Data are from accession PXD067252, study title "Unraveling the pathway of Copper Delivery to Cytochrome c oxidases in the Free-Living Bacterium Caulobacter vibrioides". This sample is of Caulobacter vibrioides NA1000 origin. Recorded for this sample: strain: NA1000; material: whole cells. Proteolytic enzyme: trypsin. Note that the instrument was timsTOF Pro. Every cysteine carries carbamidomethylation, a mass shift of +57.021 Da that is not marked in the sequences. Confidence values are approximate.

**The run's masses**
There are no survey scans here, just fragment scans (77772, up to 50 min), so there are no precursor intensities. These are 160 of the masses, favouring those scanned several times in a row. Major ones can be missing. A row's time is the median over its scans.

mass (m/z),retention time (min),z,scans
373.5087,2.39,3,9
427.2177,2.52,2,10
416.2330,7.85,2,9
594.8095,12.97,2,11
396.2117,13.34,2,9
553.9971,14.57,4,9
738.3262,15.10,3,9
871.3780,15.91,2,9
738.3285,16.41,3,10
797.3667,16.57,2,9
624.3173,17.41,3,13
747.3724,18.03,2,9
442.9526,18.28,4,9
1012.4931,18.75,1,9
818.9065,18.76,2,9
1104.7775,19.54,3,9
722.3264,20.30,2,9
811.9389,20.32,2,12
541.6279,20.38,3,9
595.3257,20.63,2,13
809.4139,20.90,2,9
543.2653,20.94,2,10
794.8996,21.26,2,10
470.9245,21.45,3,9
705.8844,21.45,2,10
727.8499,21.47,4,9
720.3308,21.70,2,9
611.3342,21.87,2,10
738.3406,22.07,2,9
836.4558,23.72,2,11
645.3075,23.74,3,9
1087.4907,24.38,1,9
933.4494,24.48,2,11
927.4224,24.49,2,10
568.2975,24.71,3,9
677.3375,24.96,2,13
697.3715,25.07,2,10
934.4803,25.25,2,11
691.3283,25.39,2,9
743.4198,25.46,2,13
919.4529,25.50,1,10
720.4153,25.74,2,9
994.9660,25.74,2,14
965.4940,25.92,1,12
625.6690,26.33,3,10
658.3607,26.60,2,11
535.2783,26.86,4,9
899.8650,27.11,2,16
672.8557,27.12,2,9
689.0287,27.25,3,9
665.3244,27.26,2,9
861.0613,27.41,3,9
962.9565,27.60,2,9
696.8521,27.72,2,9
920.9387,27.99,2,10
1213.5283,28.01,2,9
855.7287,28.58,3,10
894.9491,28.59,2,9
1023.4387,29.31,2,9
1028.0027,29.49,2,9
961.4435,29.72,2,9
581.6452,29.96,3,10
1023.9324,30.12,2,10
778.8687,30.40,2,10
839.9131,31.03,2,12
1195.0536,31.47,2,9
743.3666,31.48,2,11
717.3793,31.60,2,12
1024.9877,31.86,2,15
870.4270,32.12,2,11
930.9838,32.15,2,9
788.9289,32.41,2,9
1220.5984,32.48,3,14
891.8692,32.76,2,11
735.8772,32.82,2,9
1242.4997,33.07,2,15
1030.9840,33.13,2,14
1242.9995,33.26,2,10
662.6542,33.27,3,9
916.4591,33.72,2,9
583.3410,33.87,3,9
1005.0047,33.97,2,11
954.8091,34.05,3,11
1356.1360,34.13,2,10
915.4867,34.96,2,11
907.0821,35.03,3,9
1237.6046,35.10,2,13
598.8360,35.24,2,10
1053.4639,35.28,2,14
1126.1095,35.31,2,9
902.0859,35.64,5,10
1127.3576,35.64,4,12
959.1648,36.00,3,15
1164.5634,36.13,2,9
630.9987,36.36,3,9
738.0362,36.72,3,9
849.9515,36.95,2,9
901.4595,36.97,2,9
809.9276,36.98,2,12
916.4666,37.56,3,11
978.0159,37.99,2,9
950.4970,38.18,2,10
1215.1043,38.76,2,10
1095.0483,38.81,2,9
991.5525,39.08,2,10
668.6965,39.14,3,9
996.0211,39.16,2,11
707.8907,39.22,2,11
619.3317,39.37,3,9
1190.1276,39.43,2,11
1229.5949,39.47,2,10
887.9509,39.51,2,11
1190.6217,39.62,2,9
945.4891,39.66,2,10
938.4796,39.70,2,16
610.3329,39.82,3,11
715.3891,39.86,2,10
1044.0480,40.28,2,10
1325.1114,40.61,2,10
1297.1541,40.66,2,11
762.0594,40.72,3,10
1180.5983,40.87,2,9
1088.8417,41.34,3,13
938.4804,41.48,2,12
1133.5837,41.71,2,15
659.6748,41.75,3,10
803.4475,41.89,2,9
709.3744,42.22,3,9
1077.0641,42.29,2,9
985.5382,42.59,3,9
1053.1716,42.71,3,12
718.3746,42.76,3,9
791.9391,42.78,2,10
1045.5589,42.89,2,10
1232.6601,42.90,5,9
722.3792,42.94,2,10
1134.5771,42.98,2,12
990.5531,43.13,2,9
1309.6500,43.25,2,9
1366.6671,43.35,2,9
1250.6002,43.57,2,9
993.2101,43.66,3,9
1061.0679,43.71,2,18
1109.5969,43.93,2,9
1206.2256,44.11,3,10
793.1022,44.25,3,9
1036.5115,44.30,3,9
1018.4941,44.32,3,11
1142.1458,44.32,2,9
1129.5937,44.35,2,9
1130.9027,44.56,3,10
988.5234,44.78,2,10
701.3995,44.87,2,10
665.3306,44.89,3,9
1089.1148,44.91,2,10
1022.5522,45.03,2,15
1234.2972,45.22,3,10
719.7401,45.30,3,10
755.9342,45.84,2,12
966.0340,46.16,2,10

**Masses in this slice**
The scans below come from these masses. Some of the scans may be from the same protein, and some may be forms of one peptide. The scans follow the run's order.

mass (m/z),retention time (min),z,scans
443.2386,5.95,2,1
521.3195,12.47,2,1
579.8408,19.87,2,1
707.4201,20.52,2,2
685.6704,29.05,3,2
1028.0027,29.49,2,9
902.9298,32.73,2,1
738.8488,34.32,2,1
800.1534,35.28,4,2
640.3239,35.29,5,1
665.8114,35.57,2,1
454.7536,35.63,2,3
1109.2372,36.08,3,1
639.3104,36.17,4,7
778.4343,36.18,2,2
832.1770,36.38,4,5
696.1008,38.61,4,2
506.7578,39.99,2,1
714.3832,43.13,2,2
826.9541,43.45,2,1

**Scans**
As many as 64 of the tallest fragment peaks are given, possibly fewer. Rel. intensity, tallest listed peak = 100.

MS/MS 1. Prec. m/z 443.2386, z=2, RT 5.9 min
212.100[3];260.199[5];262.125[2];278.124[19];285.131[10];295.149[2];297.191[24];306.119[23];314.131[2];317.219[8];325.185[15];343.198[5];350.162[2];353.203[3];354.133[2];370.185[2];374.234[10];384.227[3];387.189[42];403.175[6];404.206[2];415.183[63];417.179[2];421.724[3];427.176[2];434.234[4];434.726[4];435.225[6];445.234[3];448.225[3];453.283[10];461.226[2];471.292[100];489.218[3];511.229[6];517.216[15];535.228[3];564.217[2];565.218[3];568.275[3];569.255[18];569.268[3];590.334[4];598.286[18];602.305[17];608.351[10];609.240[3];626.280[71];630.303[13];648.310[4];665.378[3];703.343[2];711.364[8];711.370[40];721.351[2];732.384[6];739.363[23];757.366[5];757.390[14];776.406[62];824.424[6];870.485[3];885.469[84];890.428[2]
Peak identities:
260.199 → y2
317.219 → y3
374.234 → y4
471.292 → y5
608.351 → y6
665.378 → y7
278.124 → b3
415.183 → b4
569.255 → b6
285.131 → b6^2+
626.280 → b7
739.363 → b8
370.185 → b8^2+
721.351 → b8-H2O
387.189 → a4
598.286 → a7
711.370 → a8
434.234 → parent-H2O^2+
434.726 → parent-NH3^2+
885.469 → parent
212.100 → int. PGG
325.185 → int. PGGI
Match: HT[-18.0106]GHPGGIK, probability 85%
From: Large ribosomal subunit protein uL13 (rplM, A0A0H3C7X8)

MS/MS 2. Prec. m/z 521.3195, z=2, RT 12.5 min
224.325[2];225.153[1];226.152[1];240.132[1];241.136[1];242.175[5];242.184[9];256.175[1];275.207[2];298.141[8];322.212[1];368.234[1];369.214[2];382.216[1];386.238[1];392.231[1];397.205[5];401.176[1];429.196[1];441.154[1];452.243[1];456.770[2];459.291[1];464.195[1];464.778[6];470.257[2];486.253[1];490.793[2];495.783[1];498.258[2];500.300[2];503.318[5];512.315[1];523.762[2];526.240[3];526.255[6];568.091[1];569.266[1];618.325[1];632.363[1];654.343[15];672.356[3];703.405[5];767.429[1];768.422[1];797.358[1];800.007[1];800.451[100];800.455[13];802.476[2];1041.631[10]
Peak identities:
275.207 → y2
503.318 → y4
632.363 → y5
703.405 → y6
800.451 → y7
464.778 → y8^2+
242.184 → b2
767.429 → b7
386.238 → y3-H2O
322.212 → b3-NH3
512.315 → parent-H2O^2+
1041.631 → parent
298.141 → int. PAE
397.205 → int. PAEV
429.196 → int. AEVE
486.253 → int. EVEK
654.343 → int. PAEVEK
Match: LKPAEVEKK, probability 99%
From: Large ribosomal subunit protein uL13 (rplM, A0A0H3C7X8)

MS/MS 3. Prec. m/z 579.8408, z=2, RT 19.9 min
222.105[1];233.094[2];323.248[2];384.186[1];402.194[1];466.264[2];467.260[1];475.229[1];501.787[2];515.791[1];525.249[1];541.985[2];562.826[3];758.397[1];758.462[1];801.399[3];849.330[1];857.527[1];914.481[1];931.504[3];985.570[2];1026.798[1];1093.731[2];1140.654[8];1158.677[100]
Peak identities:
931.504 → y8
466.264 → y8^2+
515.791 → y9^2+
758.462 → b7
384.186 → y3-NH3
801.399 → y7-NH3
914.481 → y8-NH3
323.248 → b3-H2O
1158.677 → parent
Match: KVLGGRFPER, probability 90%
From: Large ribosomal subunit protein uL13 (rplM, A0A0H3C7X8)

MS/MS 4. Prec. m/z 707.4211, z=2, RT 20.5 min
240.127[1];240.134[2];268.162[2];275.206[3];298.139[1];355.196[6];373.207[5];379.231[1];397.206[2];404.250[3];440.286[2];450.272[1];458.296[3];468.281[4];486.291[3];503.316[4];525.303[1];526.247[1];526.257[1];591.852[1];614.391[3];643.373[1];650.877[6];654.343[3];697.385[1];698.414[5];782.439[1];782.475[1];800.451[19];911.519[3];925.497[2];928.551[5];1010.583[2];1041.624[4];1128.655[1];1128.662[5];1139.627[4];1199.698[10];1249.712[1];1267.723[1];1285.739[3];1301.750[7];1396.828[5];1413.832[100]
Relative to scan 2, the neutral mass is about 372.20 Da heavier. The peaks in common include that scan's y2, y4 and y7. Moved by the same mass, divided by the ion's charge: scan 2's b2 to 614.391 (b6 here), b7 to 1139.627 (b11 here), y8^2+ to 650.877 (y12^2+ here).
Peak identities:
275.206 → y2
404.250 → y3
503.316 → y4
800.451 → y7
928.551 → y8
1041.624 → y9
1128.662 → y10
1199.698 → y11
650.877 → y12^2+
373.207 → b4
486.291 → b5
614.391 → b6
782.475 → b8
911.519 → b9
1010.583 → b10
1139.627 → b11
1267.723 → b12
782.439 → y7-H2O
268.162 → b3-H2O
355.196 → b4-H2O
468.281 → b5-H2O
1249.712 → b12-H2O
458.296 → a5
698.414 → parent-H2O^2+
1413.832 → parent
298.139 → int. PAE
397.206 → int. PAEV
526.247 → int. PAEVE
654.343 → int. PAEVEK
Match: ITASLKPAEVEKK, probability 99%
From: Large ribosomal subunit protein uL13 (rplM, A0A0H3C7X8)

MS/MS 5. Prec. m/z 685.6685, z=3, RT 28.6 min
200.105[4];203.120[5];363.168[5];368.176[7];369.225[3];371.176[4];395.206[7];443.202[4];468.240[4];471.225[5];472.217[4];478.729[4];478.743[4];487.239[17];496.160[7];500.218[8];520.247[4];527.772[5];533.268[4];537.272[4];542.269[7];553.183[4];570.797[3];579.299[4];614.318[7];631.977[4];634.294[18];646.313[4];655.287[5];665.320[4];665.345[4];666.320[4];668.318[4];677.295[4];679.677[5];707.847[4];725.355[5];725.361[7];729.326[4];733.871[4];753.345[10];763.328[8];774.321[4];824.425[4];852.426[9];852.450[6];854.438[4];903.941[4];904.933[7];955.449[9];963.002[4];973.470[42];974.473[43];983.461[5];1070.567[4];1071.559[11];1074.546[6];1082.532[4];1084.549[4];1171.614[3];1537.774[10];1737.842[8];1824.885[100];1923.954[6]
Peak identities:
520.247 → y6
634.294 → y7
763.328 → y8
973.470 → y10
487.239 → y10^2+
1171.614 → y12
733.871 → y15^2+
1537.774 → y16
1737.842 → y18
1824.885 → y19
1923.954 → y20
983.461 → b10
1082.532 → b11
478.729 → y10-NH3^2+
527.772 → y11-H2O^2+
725.355 → y15-NH3^2+
903.941 → y19-H2O^2+
371.176 → b4-H2O
500.218 → b5-H2O
729.326 → b8-H2O
203.120 → a2
395.206 → int. SAHV
974.473 → y10 13C
Match: MVSAEASAHVVPLENGGGSSR, probability 99%
From: PAS-containing EAL phosphodiesterase (CCNA_01140, A0A0H3C782)

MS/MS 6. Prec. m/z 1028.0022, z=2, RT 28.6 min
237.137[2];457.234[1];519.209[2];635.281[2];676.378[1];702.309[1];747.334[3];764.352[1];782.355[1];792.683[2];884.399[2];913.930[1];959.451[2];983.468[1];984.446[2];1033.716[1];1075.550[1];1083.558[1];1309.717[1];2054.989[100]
Peak identities:
747.334 → b8
884.399 → b9
983.468 → b10
2054.989 → parent
Match: MVSAEASAHVVPLENGGGSSR, probability 60%
From: PAS-containing EAL phosphodiesterase (CCNA_01140, A0A0H3C782), if the peptide is right

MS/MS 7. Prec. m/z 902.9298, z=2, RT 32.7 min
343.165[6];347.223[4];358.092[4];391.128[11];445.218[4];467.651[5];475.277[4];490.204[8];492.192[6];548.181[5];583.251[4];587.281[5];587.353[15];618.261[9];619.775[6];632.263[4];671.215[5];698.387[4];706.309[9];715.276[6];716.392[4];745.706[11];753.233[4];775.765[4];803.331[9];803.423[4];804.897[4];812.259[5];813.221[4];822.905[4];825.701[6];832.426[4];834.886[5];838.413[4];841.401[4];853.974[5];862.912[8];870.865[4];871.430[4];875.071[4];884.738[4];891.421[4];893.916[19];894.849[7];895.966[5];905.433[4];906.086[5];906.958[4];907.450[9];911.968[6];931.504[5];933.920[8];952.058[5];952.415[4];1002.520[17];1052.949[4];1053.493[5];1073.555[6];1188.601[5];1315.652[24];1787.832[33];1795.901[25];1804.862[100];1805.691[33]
Peak identities:
587.353 → y5
716.392 → y6
803.423 → y7
1002.520 → y9
1073.555 → y10
1315.652 → y12
391.128 → b3
490.204 → b4
618.261 → b5
803.331 → b7
698.387 → y6-H2O
715.276 → b6-NH3
893.916 → parent-H2O^2+
Match: M[+15.9949]ENVQNAAQSELEAVR, probability 99%
From: Regulatory protein VirG (CCNA_01240, A0A0H3C6V8)

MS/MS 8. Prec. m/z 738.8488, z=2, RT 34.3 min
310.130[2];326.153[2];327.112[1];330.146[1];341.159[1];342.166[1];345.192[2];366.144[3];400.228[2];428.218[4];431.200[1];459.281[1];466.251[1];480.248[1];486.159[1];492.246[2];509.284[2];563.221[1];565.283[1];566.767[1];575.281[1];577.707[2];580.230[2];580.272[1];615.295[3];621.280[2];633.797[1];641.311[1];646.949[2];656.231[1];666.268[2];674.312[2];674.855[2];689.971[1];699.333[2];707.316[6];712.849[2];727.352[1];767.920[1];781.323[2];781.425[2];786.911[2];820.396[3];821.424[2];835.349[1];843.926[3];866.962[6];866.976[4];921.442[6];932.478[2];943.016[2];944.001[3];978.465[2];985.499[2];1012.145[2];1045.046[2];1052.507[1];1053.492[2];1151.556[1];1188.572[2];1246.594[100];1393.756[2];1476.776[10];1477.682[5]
Peak identities:
707.316 → y6
820.396 → y7
921.442 → y8
1052.507 → y9
575.281 → y10^2+
1246.594 → y11
674.312 → y12^2+
566.767 → y10-NH3^2+
615.295 → y11-NH3^2+
326.153 → int. PPM
330.146 → int. PMT
Match: ETPPMTLSEAMNR, probability 99%
From: PAS-containing EAL phosphodiesterase (CCNA_01140, A0A0H3C782)

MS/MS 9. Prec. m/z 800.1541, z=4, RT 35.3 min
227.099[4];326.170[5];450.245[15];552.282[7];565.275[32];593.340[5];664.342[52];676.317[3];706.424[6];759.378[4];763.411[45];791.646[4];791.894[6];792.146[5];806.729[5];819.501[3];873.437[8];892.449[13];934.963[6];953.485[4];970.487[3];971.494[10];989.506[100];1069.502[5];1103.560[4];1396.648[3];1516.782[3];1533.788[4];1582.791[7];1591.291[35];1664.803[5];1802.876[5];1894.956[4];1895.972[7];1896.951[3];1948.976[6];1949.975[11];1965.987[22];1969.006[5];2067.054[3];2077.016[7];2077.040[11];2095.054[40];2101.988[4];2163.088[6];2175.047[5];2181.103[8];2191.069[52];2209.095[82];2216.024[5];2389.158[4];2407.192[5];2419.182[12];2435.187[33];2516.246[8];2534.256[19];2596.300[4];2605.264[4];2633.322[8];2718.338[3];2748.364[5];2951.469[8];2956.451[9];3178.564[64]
Peak identities:
450.245 → y4
565.275 → y5
664.342 → y6
763.411 → y7
892.449 → y8
989.506 → y9
1103.560 → y10
552.282 → y10^2+
1664.803 → y15
2101.988 → y19
2216.024 → y20
2605.264 → y23
2718.338 → y24
2956.451 → y26
593.340 → b5
706.424 → b6
819.501 → b7
1533.788 → b13
1895.972 → b16
2095.054 → b18
2209.095 → b19
2435.187 → b21
2534.256 → b22
2633.322 → b23
2748.364 → b24
971.494 → y9-H2O
326.170 → b3-NH3
1948.976 → b17-H2O
1949.975 → b17-NH3
2077.040 → b18-H2O
2191.069 → b19-H2O
2516.246 → b22-H2O
2067.054 → a18
2181.103 → a19
2407.192 → a21
676.317 → int. PHQAQN
Match: QLTHLLIYNNGEHPHQAQNPEVVDFAGR, probability 99%
From: Large ribosomal subunit protein uL13 (rplM, A0A0H3C7X8)

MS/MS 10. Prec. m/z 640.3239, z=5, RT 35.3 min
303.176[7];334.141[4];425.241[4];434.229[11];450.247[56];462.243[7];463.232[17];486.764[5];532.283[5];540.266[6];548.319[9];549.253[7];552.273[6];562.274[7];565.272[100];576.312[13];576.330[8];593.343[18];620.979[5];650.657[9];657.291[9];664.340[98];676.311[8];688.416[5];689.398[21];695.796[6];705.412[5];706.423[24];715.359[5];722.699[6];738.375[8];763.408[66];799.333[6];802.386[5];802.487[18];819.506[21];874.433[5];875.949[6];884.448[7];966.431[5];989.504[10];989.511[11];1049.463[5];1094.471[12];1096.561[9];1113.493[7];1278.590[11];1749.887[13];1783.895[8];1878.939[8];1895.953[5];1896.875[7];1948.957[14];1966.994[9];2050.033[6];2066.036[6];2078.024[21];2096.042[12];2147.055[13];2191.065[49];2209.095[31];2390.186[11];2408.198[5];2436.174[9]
Same neutral mass as scan 9, at another charge and at about the same time. The peaks in common include that scan's b16, b19, y4, y5, y6, y7, y9 and y10^2+.
Peak identities:
303.176 → y3
450.247 → y4
565.272 → y5
664.340 → y6
763.408 → y7
989.504 → y9
552.273 → y10^2+
593.343 → b5
706.423 → b6
819.506 → b7
884.448 → b15^2+
1895.953 → b16
1966.994 → b17
2209.095 → b19
874.433 → y8-H2O
462.243 → b4-H2O
463.232 → b4-NH3
576.312 → b5-NH3
688.416 → b6-H2O
689.398 → b6-NH3
802.487 → b7-NH3
1749.887 → b15-H2O
1878.939 → b16-NH3
1948.957 → b17-H2O
2078.024 → b18-NH3
2191.065 → b19-H2O
334.141 → int. DFA
425.241 → int. PEVV
540.266 → int. PEVVD
562.274 → int. PHQAQ
676.311 → int. PHQAQN
Match: QLTHLLIYNNGEHPHQAQNPEVVDFAGR, probability 90%
From: Large ribosomal subunit protein uL13 (rplM, A0A0H3C7X8)

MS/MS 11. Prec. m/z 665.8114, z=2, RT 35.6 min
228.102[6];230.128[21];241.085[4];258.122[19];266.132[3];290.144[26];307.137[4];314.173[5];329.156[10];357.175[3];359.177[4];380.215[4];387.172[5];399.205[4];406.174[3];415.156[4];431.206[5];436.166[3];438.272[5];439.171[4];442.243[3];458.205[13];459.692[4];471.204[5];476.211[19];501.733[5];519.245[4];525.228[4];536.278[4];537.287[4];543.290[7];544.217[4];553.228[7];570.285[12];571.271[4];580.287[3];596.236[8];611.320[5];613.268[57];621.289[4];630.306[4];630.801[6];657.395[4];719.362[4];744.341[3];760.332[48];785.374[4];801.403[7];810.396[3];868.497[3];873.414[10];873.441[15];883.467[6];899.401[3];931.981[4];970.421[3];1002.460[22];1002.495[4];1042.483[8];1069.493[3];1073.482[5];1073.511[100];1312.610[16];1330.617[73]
Peak identities:
290.144 → y2
476.211 → y4
613.268 → y5
307.137 → y5^2+
760.332 → y6
873.414 → y7
1002.460 → y8
501.733 → y8^2+
1073.511 → y9
258.122 → b2
329.156 → b3
458.205 → b4
596.236 → y5-NH3
621.289 → y10-H2O^2+
230.128 → a2
1330.617 → parent
Match: AWAELFHADDR, probability 99%
From: PAS-containing EAL phosphodiesterase (CCNA_01140, A0A0H3C782)

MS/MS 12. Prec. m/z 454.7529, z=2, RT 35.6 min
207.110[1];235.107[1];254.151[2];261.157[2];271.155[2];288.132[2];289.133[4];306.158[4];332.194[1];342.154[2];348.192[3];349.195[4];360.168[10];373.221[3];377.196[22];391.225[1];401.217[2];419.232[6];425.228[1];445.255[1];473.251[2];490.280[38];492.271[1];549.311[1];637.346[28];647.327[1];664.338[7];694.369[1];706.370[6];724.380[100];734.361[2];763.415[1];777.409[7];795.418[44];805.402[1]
Peak identities:
306.158 → y2
377.196 → y3
490.280 → y4
637.346 → y5
724.380 → y6
795.418 → y7
419.232 → b4
289.133 → y2-NH3
360.168 → y3-NH3
473.251 → y4-NH3
706.370 → y6-H2O
777.409 → y7-H2O
254.151 → b3-H2O
401.217 → b4-H2O
235.107 → int. SF
332.194 → int. FIA
348.192 → int. SFI
Match: LASFIAMR, probability 99%
From: Large ribosomal subunit protein uL13 (rplM, A0A0H3C7X8)

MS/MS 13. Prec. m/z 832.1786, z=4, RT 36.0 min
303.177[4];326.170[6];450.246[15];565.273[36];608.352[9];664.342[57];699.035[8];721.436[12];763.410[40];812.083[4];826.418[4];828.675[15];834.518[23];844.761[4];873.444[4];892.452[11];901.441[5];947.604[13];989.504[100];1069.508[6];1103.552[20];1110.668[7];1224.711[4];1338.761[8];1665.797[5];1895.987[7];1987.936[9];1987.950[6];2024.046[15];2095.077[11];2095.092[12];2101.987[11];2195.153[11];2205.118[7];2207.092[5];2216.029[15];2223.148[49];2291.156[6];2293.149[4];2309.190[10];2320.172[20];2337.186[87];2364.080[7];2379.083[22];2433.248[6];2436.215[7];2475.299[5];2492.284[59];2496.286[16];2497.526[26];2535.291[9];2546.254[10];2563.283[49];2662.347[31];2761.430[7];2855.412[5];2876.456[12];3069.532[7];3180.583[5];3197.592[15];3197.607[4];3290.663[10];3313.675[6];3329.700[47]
Compared with scan 9, the neutral mass is about 128.10 Da heavier. Recurring here: that scan's y5, y6, y7, y8, y9, y10, y19 and y20. Shifted by that mass: that scan's b5 to 721.436 (b6 here), b6 to 834.518 (b7 here), b7 to 947.604 (b8 here), b16 to 2024.046 (b17 here), b18 to 2223.148 (b19 here).
Peak identities:
303.177 → y3
450.246 → y4
565.273 → y5
664.342 → y6
763.410 → y7
892.452 → y8
989.504 → y9
1103.552 → y10
901.441 → y16^2+
1987.936 → y18
2101.987 → y19
2216.029 → y20
2379.083 → y21
2855.412 → y25
3069.532 → y27
3197.592 → y28
608.352 → b5
721.436 → b6
834.518 → b7
947.604 → b8
1110.668 → b9
1224.711 → b10
1338.761 → b11
1895.987 → b16
2024.046 → b17
2095.077 → b18
699.035 → b18^3+
2223.148 → b19
2337.186 → b20
812.083 → b21^3+
2563.283 → b22
2662.347 → b23
2761.430 → b24
2876.456 → b25
3180.583 → y28-NH3
2205.118 → b19-H2O
2320.172 → b20-NH3
2546.254 → b22-NH3
2195.153 → a19
2309.190 → a20
2535.291 → a22
326.170 → int. PEV
Match: KQLTHLLIYNNGEHPHQAQNPEVVDFAGR, probability 99%
From: Large ribosomal subunit protein uL13 (rplM, A0A0H3C7X8)

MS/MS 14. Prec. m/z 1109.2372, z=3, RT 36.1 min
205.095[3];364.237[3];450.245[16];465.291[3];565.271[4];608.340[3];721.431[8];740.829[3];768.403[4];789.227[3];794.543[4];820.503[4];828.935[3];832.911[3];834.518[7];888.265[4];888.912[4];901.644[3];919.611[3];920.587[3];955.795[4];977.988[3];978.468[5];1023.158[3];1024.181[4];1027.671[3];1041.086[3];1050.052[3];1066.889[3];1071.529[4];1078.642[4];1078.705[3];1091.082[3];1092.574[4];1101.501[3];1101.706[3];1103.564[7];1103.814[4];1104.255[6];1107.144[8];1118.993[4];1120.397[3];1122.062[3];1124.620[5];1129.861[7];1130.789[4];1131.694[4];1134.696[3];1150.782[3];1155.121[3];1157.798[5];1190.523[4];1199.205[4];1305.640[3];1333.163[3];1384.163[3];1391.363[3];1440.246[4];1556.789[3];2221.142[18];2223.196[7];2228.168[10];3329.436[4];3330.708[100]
Same neutral mass as scan 13, in a different charge state and at about the same time. Recurring here: scan 13's b5, b6, b7, y4, y5 and y10.
Peak identities:
450.245 → y4
565.271 → y5
1103.564 → y10
832.911 → y15^2+
608.340 → b5
721.431 → b6
834.518 → b7
Match: KQLTHLLIYNNGEHPHQAQNPEVVDFAGR, probability 90%
From: Large ribosomal subunit protein uL13 (rplM, A0A0H3C7X8)

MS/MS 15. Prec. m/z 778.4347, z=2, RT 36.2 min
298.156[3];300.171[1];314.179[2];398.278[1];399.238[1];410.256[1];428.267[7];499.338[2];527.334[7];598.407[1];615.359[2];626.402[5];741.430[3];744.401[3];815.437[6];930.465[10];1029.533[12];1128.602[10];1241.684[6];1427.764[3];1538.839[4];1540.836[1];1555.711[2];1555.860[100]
Peak identities:
615.359 → y6
744.401 → y7
815.437 → y8
930.465 → y9
1029.533 → y10
1128.602 → y11
1241.684 → y12
1427.764 → y13
428.267 → b3
527.334 → b4
626.402 → b5
741.430 → b6
314.179 → y3-NH3
298.156 → b2-NH3
410.256 → b3-H2O
499.338 → a4
598.407 → a5
1555.860 → parent
300.171 → int. WI
399.238 → int. WIV
Match: KWIVVDAENAVVGR, probability 99%
From: Large ribosomal subunit protein uL13 (rplM, A0A0H3C7X8)

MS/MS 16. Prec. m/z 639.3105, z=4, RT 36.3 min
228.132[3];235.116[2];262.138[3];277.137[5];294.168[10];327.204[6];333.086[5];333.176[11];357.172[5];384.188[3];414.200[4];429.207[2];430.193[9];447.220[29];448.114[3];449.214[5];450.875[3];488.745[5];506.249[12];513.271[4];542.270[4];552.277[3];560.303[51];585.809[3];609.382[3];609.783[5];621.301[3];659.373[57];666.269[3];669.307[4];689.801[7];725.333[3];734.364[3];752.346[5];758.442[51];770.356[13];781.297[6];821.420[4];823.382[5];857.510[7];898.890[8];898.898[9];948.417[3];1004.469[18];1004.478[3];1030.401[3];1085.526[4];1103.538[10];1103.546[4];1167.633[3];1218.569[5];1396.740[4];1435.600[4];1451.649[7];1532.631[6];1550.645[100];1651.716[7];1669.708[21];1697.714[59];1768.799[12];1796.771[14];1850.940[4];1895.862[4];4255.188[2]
Peak identities:
262.138 → y2
333.176 → y3
447.220 → y4
560.303 → y5
659.373 → y6
758.442 → y7
857.510 → y8
294.168 → b2
506.249 → b4
669.307 → b5
770.356 → b6
1004.469 → b8
1103.538 → b9
552.277 → b9^2+
1218.569 → b10
609.783 → b10^2+
689.801 → b11^2+
1435.600 → b12
1550.645 → b13
1697.714 → b14
1796.771 → b15
898.898 → b15^2+
1895.862 → b16
948.417 → b16^2+
429.207 → y4-H2O
430.193 → y4-NH3
277.137 → b2-NH3
752.346 → b6-H2O
1085.526 → b9-H2O
1532.631 → b13-H2O
1669.708 → a14
228.132 → int. IN
327.204 → int. VIN
333.086 → int. DCG
414.200 → int. INAD
448.114 → int. DCGD
449.214 → int. PHVD
666.269 → int. PHVDCG
Match: HRPDYTPHVDCGDFVVVINADK, probability 99%
From: Large ribosomal subunit protein uL13 (rplM, A0A0H3C7X8)

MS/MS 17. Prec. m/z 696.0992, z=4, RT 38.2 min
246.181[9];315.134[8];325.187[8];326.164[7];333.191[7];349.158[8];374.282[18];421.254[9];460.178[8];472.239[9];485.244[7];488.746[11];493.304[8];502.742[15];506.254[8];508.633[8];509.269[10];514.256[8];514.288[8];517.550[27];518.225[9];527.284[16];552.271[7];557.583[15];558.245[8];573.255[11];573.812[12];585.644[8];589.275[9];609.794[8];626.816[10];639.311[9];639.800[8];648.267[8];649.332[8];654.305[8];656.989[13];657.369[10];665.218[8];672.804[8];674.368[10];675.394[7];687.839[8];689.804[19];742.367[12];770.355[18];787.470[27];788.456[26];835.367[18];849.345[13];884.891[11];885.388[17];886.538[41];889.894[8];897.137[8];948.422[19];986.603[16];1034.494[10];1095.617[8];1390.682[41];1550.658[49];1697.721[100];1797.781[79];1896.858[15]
Against scan 16, the neutral mass is about 227.15 Da heavier. Recurring here: that scan's b4, b6, b9^2+, b10^2+, b11^2+, b13, b14 and b16^2+. Moved by the same mass: that scan's y5 to 787.470 (y7 here), y6 to 886.538 (y8 here).
Peak identities:
246.181 → y2
374.282 → y3
787.470 → y7
886.538 → y8
493.304 → y9^2+
506.254 → b4
770.355 → b6
502.742 → b8^2+
552.271 → b9^2+
609.794 → b10^2+
689.804 → b11^2+
1550.658 → b13
517.550 → b13^3+
1697.721 → b14
849.345 → b14^2+
948.422 → b16^2+
657.369 → y6-NH3
889.894 → b15-H2O^2+
742.367 → a6
Match: HRPDYTPHVDCGDFVVVINADKVK, probability 99%
From: Large ribosomal subunit protein uL13 (rplM, A0A0H3C7X8)

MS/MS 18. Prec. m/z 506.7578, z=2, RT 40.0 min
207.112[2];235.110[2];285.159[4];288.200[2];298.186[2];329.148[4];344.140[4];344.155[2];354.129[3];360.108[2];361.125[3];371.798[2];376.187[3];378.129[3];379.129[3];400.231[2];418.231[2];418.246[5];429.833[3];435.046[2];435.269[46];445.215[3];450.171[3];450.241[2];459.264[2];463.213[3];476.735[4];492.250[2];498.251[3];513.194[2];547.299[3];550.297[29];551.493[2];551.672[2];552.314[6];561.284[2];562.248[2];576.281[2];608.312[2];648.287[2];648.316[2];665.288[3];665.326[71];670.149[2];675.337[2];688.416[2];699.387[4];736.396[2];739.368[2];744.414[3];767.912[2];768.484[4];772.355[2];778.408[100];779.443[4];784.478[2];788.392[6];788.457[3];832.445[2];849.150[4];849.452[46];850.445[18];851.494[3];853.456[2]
Peak identities:
288.200 → y2
435.269 → y3
550.297 → y4
665.326 → y5
778.408 → y6
849.452 → y7
235.110 → b2
463.213 → b4
418.246 → y3-NH3
648.287 → y5-NH3
445.215 → b4-H2O
207.112 → a2
498.251 → parent-NH3^2+
376.187 → int. DFL
378.129 → int. DDF
Match: YALDDFLR, probability 99%
From: PAS-containing EAL phosphodiesterase (CCNA_01140, A0A0H3C782)

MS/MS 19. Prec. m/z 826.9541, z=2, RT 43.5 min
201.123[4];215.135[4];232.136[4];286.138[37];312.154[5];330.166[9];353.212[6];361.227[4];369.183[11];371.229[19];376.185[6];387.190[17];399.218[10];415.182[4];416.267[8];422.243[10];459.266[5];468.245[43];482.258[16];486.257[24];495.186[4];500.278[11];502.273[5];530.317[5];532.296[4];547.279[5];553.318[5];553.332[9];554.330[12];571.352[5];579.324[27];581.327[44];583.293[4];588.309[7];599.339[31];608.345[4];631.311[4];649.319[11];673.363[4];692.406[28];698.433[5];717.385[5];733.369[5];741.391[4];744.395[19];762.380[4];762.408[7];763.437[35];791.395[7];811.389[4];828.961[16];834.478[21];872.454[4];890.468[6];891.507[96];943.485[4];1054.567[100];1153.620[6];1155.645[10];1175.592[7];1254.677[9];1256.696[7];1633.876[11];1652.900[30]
Peak identities:
416.267 → y4
579.324 → y5
692.406 → y6
763.437 → y7
834.478 → y8
891.507 → y9
1054.567 → y10
1153.620 → y11
1254.677 → y12
286.138 → b3
399.218 → b4
500.278 → b5
599.339 → b6
762.408 → b7
890.468 → b9
482.258 → b5-H2O
581.327 → b6-H2O
744.395 → b7-H2O
872.454 → b9-H2O
943.485 → b10-H2O
371.229 → a4
1652.900 → parent
201.123 → int. TV
312.154 → int. DLT-H2O
330.166 → int. DLT
387.190 → int. GDLT
Match: LGDLTVYGAALYVAAR, probability 99%
From: MAPEG family membrane protein (CCNA_01690, A0A0H3C807)

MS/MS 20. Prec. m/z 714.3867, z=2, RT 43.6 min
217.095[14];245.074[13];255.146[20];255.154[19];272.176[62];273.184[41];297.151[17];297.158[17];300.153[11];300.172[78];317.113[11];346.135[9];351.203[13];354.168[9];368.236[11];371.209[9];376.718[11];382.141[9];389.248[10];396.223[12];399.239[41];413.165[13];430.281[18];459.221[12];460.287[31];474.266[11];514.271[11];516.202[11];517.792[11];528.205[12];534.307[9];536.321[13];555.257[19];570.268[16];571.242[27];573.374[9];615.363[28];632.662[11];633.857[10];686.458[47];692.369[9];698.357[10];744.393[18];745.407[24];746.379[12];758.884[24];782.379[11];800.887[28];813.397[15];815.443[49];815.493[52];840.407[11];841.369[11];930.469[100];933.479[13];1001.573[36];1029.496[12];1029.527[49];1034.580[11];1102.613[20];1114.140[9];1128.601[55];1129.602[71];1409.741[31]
Compared with scan 15, this peptide measures about 128.10 Da lighter. The peaks in common include scan 15's y6, y7, y8, y9, y10 and y11. Moved by the same mass: scan 15's b3 to 300.172 (b2 here), b4 to 399.239 (b3 here).
Peak identities:
430.281 → y4
615.363 → y6
744.393 → y7
815.443 → y8
930.469 → y9
1029.527 → y10
1128.601 → y11
300.172 → b2
399.239 → b3
272.176 → a2
1129.602 → y11 13C
Match: WIVVDAENAVVGR, probability 99%
From: Large ribosomal subunit protein uL13 (rplM, A0A0H3C7X8)

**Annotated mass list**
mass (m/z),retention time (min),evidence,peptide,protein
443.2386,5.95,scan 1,HT[-18.0106]GHPGGIK,rplM
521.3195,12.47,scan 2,LKPAEVEKK,rplM
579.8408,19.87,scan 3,KVLGGRFPER,rplM
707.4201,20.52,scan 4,ITASLKPAEVEKK,rplM
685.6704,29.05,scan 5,MVSAEASAHVVPLENGGGSSR,PAS-containing EAL phosphodiesterase (A0A0H3C782)
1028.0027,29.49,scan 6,MVSAEASAHVVPLENGGGSSR (uncertain),"PAS-containing EAL phosphodiesterase (A0A0H3C782), if the peptide is right"
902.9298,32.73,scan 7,M[+15.9949]ENVQNAAQSELEAVR,Regulatory protein VirG (A0A0H3C6V8)
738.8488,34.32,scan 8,ETPPMTLSEAMNR,PAS-containing EAL phosphodiesterase (A0A0H3C782)
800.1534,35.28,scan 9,QLTHLLIYNNGEHPHQAQNPEVVDFAGR,rplM
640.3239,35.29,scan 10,QLTHLLIYNNGEHPHQAQNPEVVDFAGR,rplM
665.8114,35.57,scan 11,AWAELFHADDR,PAS-containing EAL phosphodiesterase (A0A0H3C782)
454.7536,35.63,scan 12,LASFIAMR,rplM
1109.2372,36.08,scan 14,KQLTHLLIYNNGEHPHQAQNPEVVDFAGR,rplM
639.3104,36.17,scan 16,HRPDYTPHVDCGDFVVVINADK,rplM
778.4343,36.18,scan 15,KWIVVDAENAVVGR,rplM
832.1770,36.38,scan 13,KQLTHLLIYNNGEHPHQAQNPEVVDFAGR,rplM
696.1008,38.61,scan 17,HRPDYTPHVDCGDFVVVINADKVK,rplM
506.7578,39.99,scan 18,YALDDFLR,PAS-containing EAL phosphodiesterase (A0A0H3C782)
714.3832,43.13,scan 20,WIVVDAENAVVGR,rplM
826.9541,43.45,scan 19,LGDLTVYGAALYVAAR,MAPEG family membrane protein (A0A0H3C807)

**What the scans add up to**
- Scans 1, 2, 3, 4, 9, 10, 12, 13, 14, 15, 16, 17 and 20: 11 peptides of Large ribosomal subunit protein uL13 (rplM, A0A0H3C7X8). These scans cover residues 4-37, 42-65, 79-87, 93-102 and 121-149 of its 157 residues.
- Scans 5, 8, 11 and 18: 4 peptides of PAS-containing EAL phosphodiesterase (CCNA_01140, A0A0H3C782). These scans cover residues 49-59, 218-238, 245-252 and 257-269 of its 535 residues. Scan 6 may belong here too.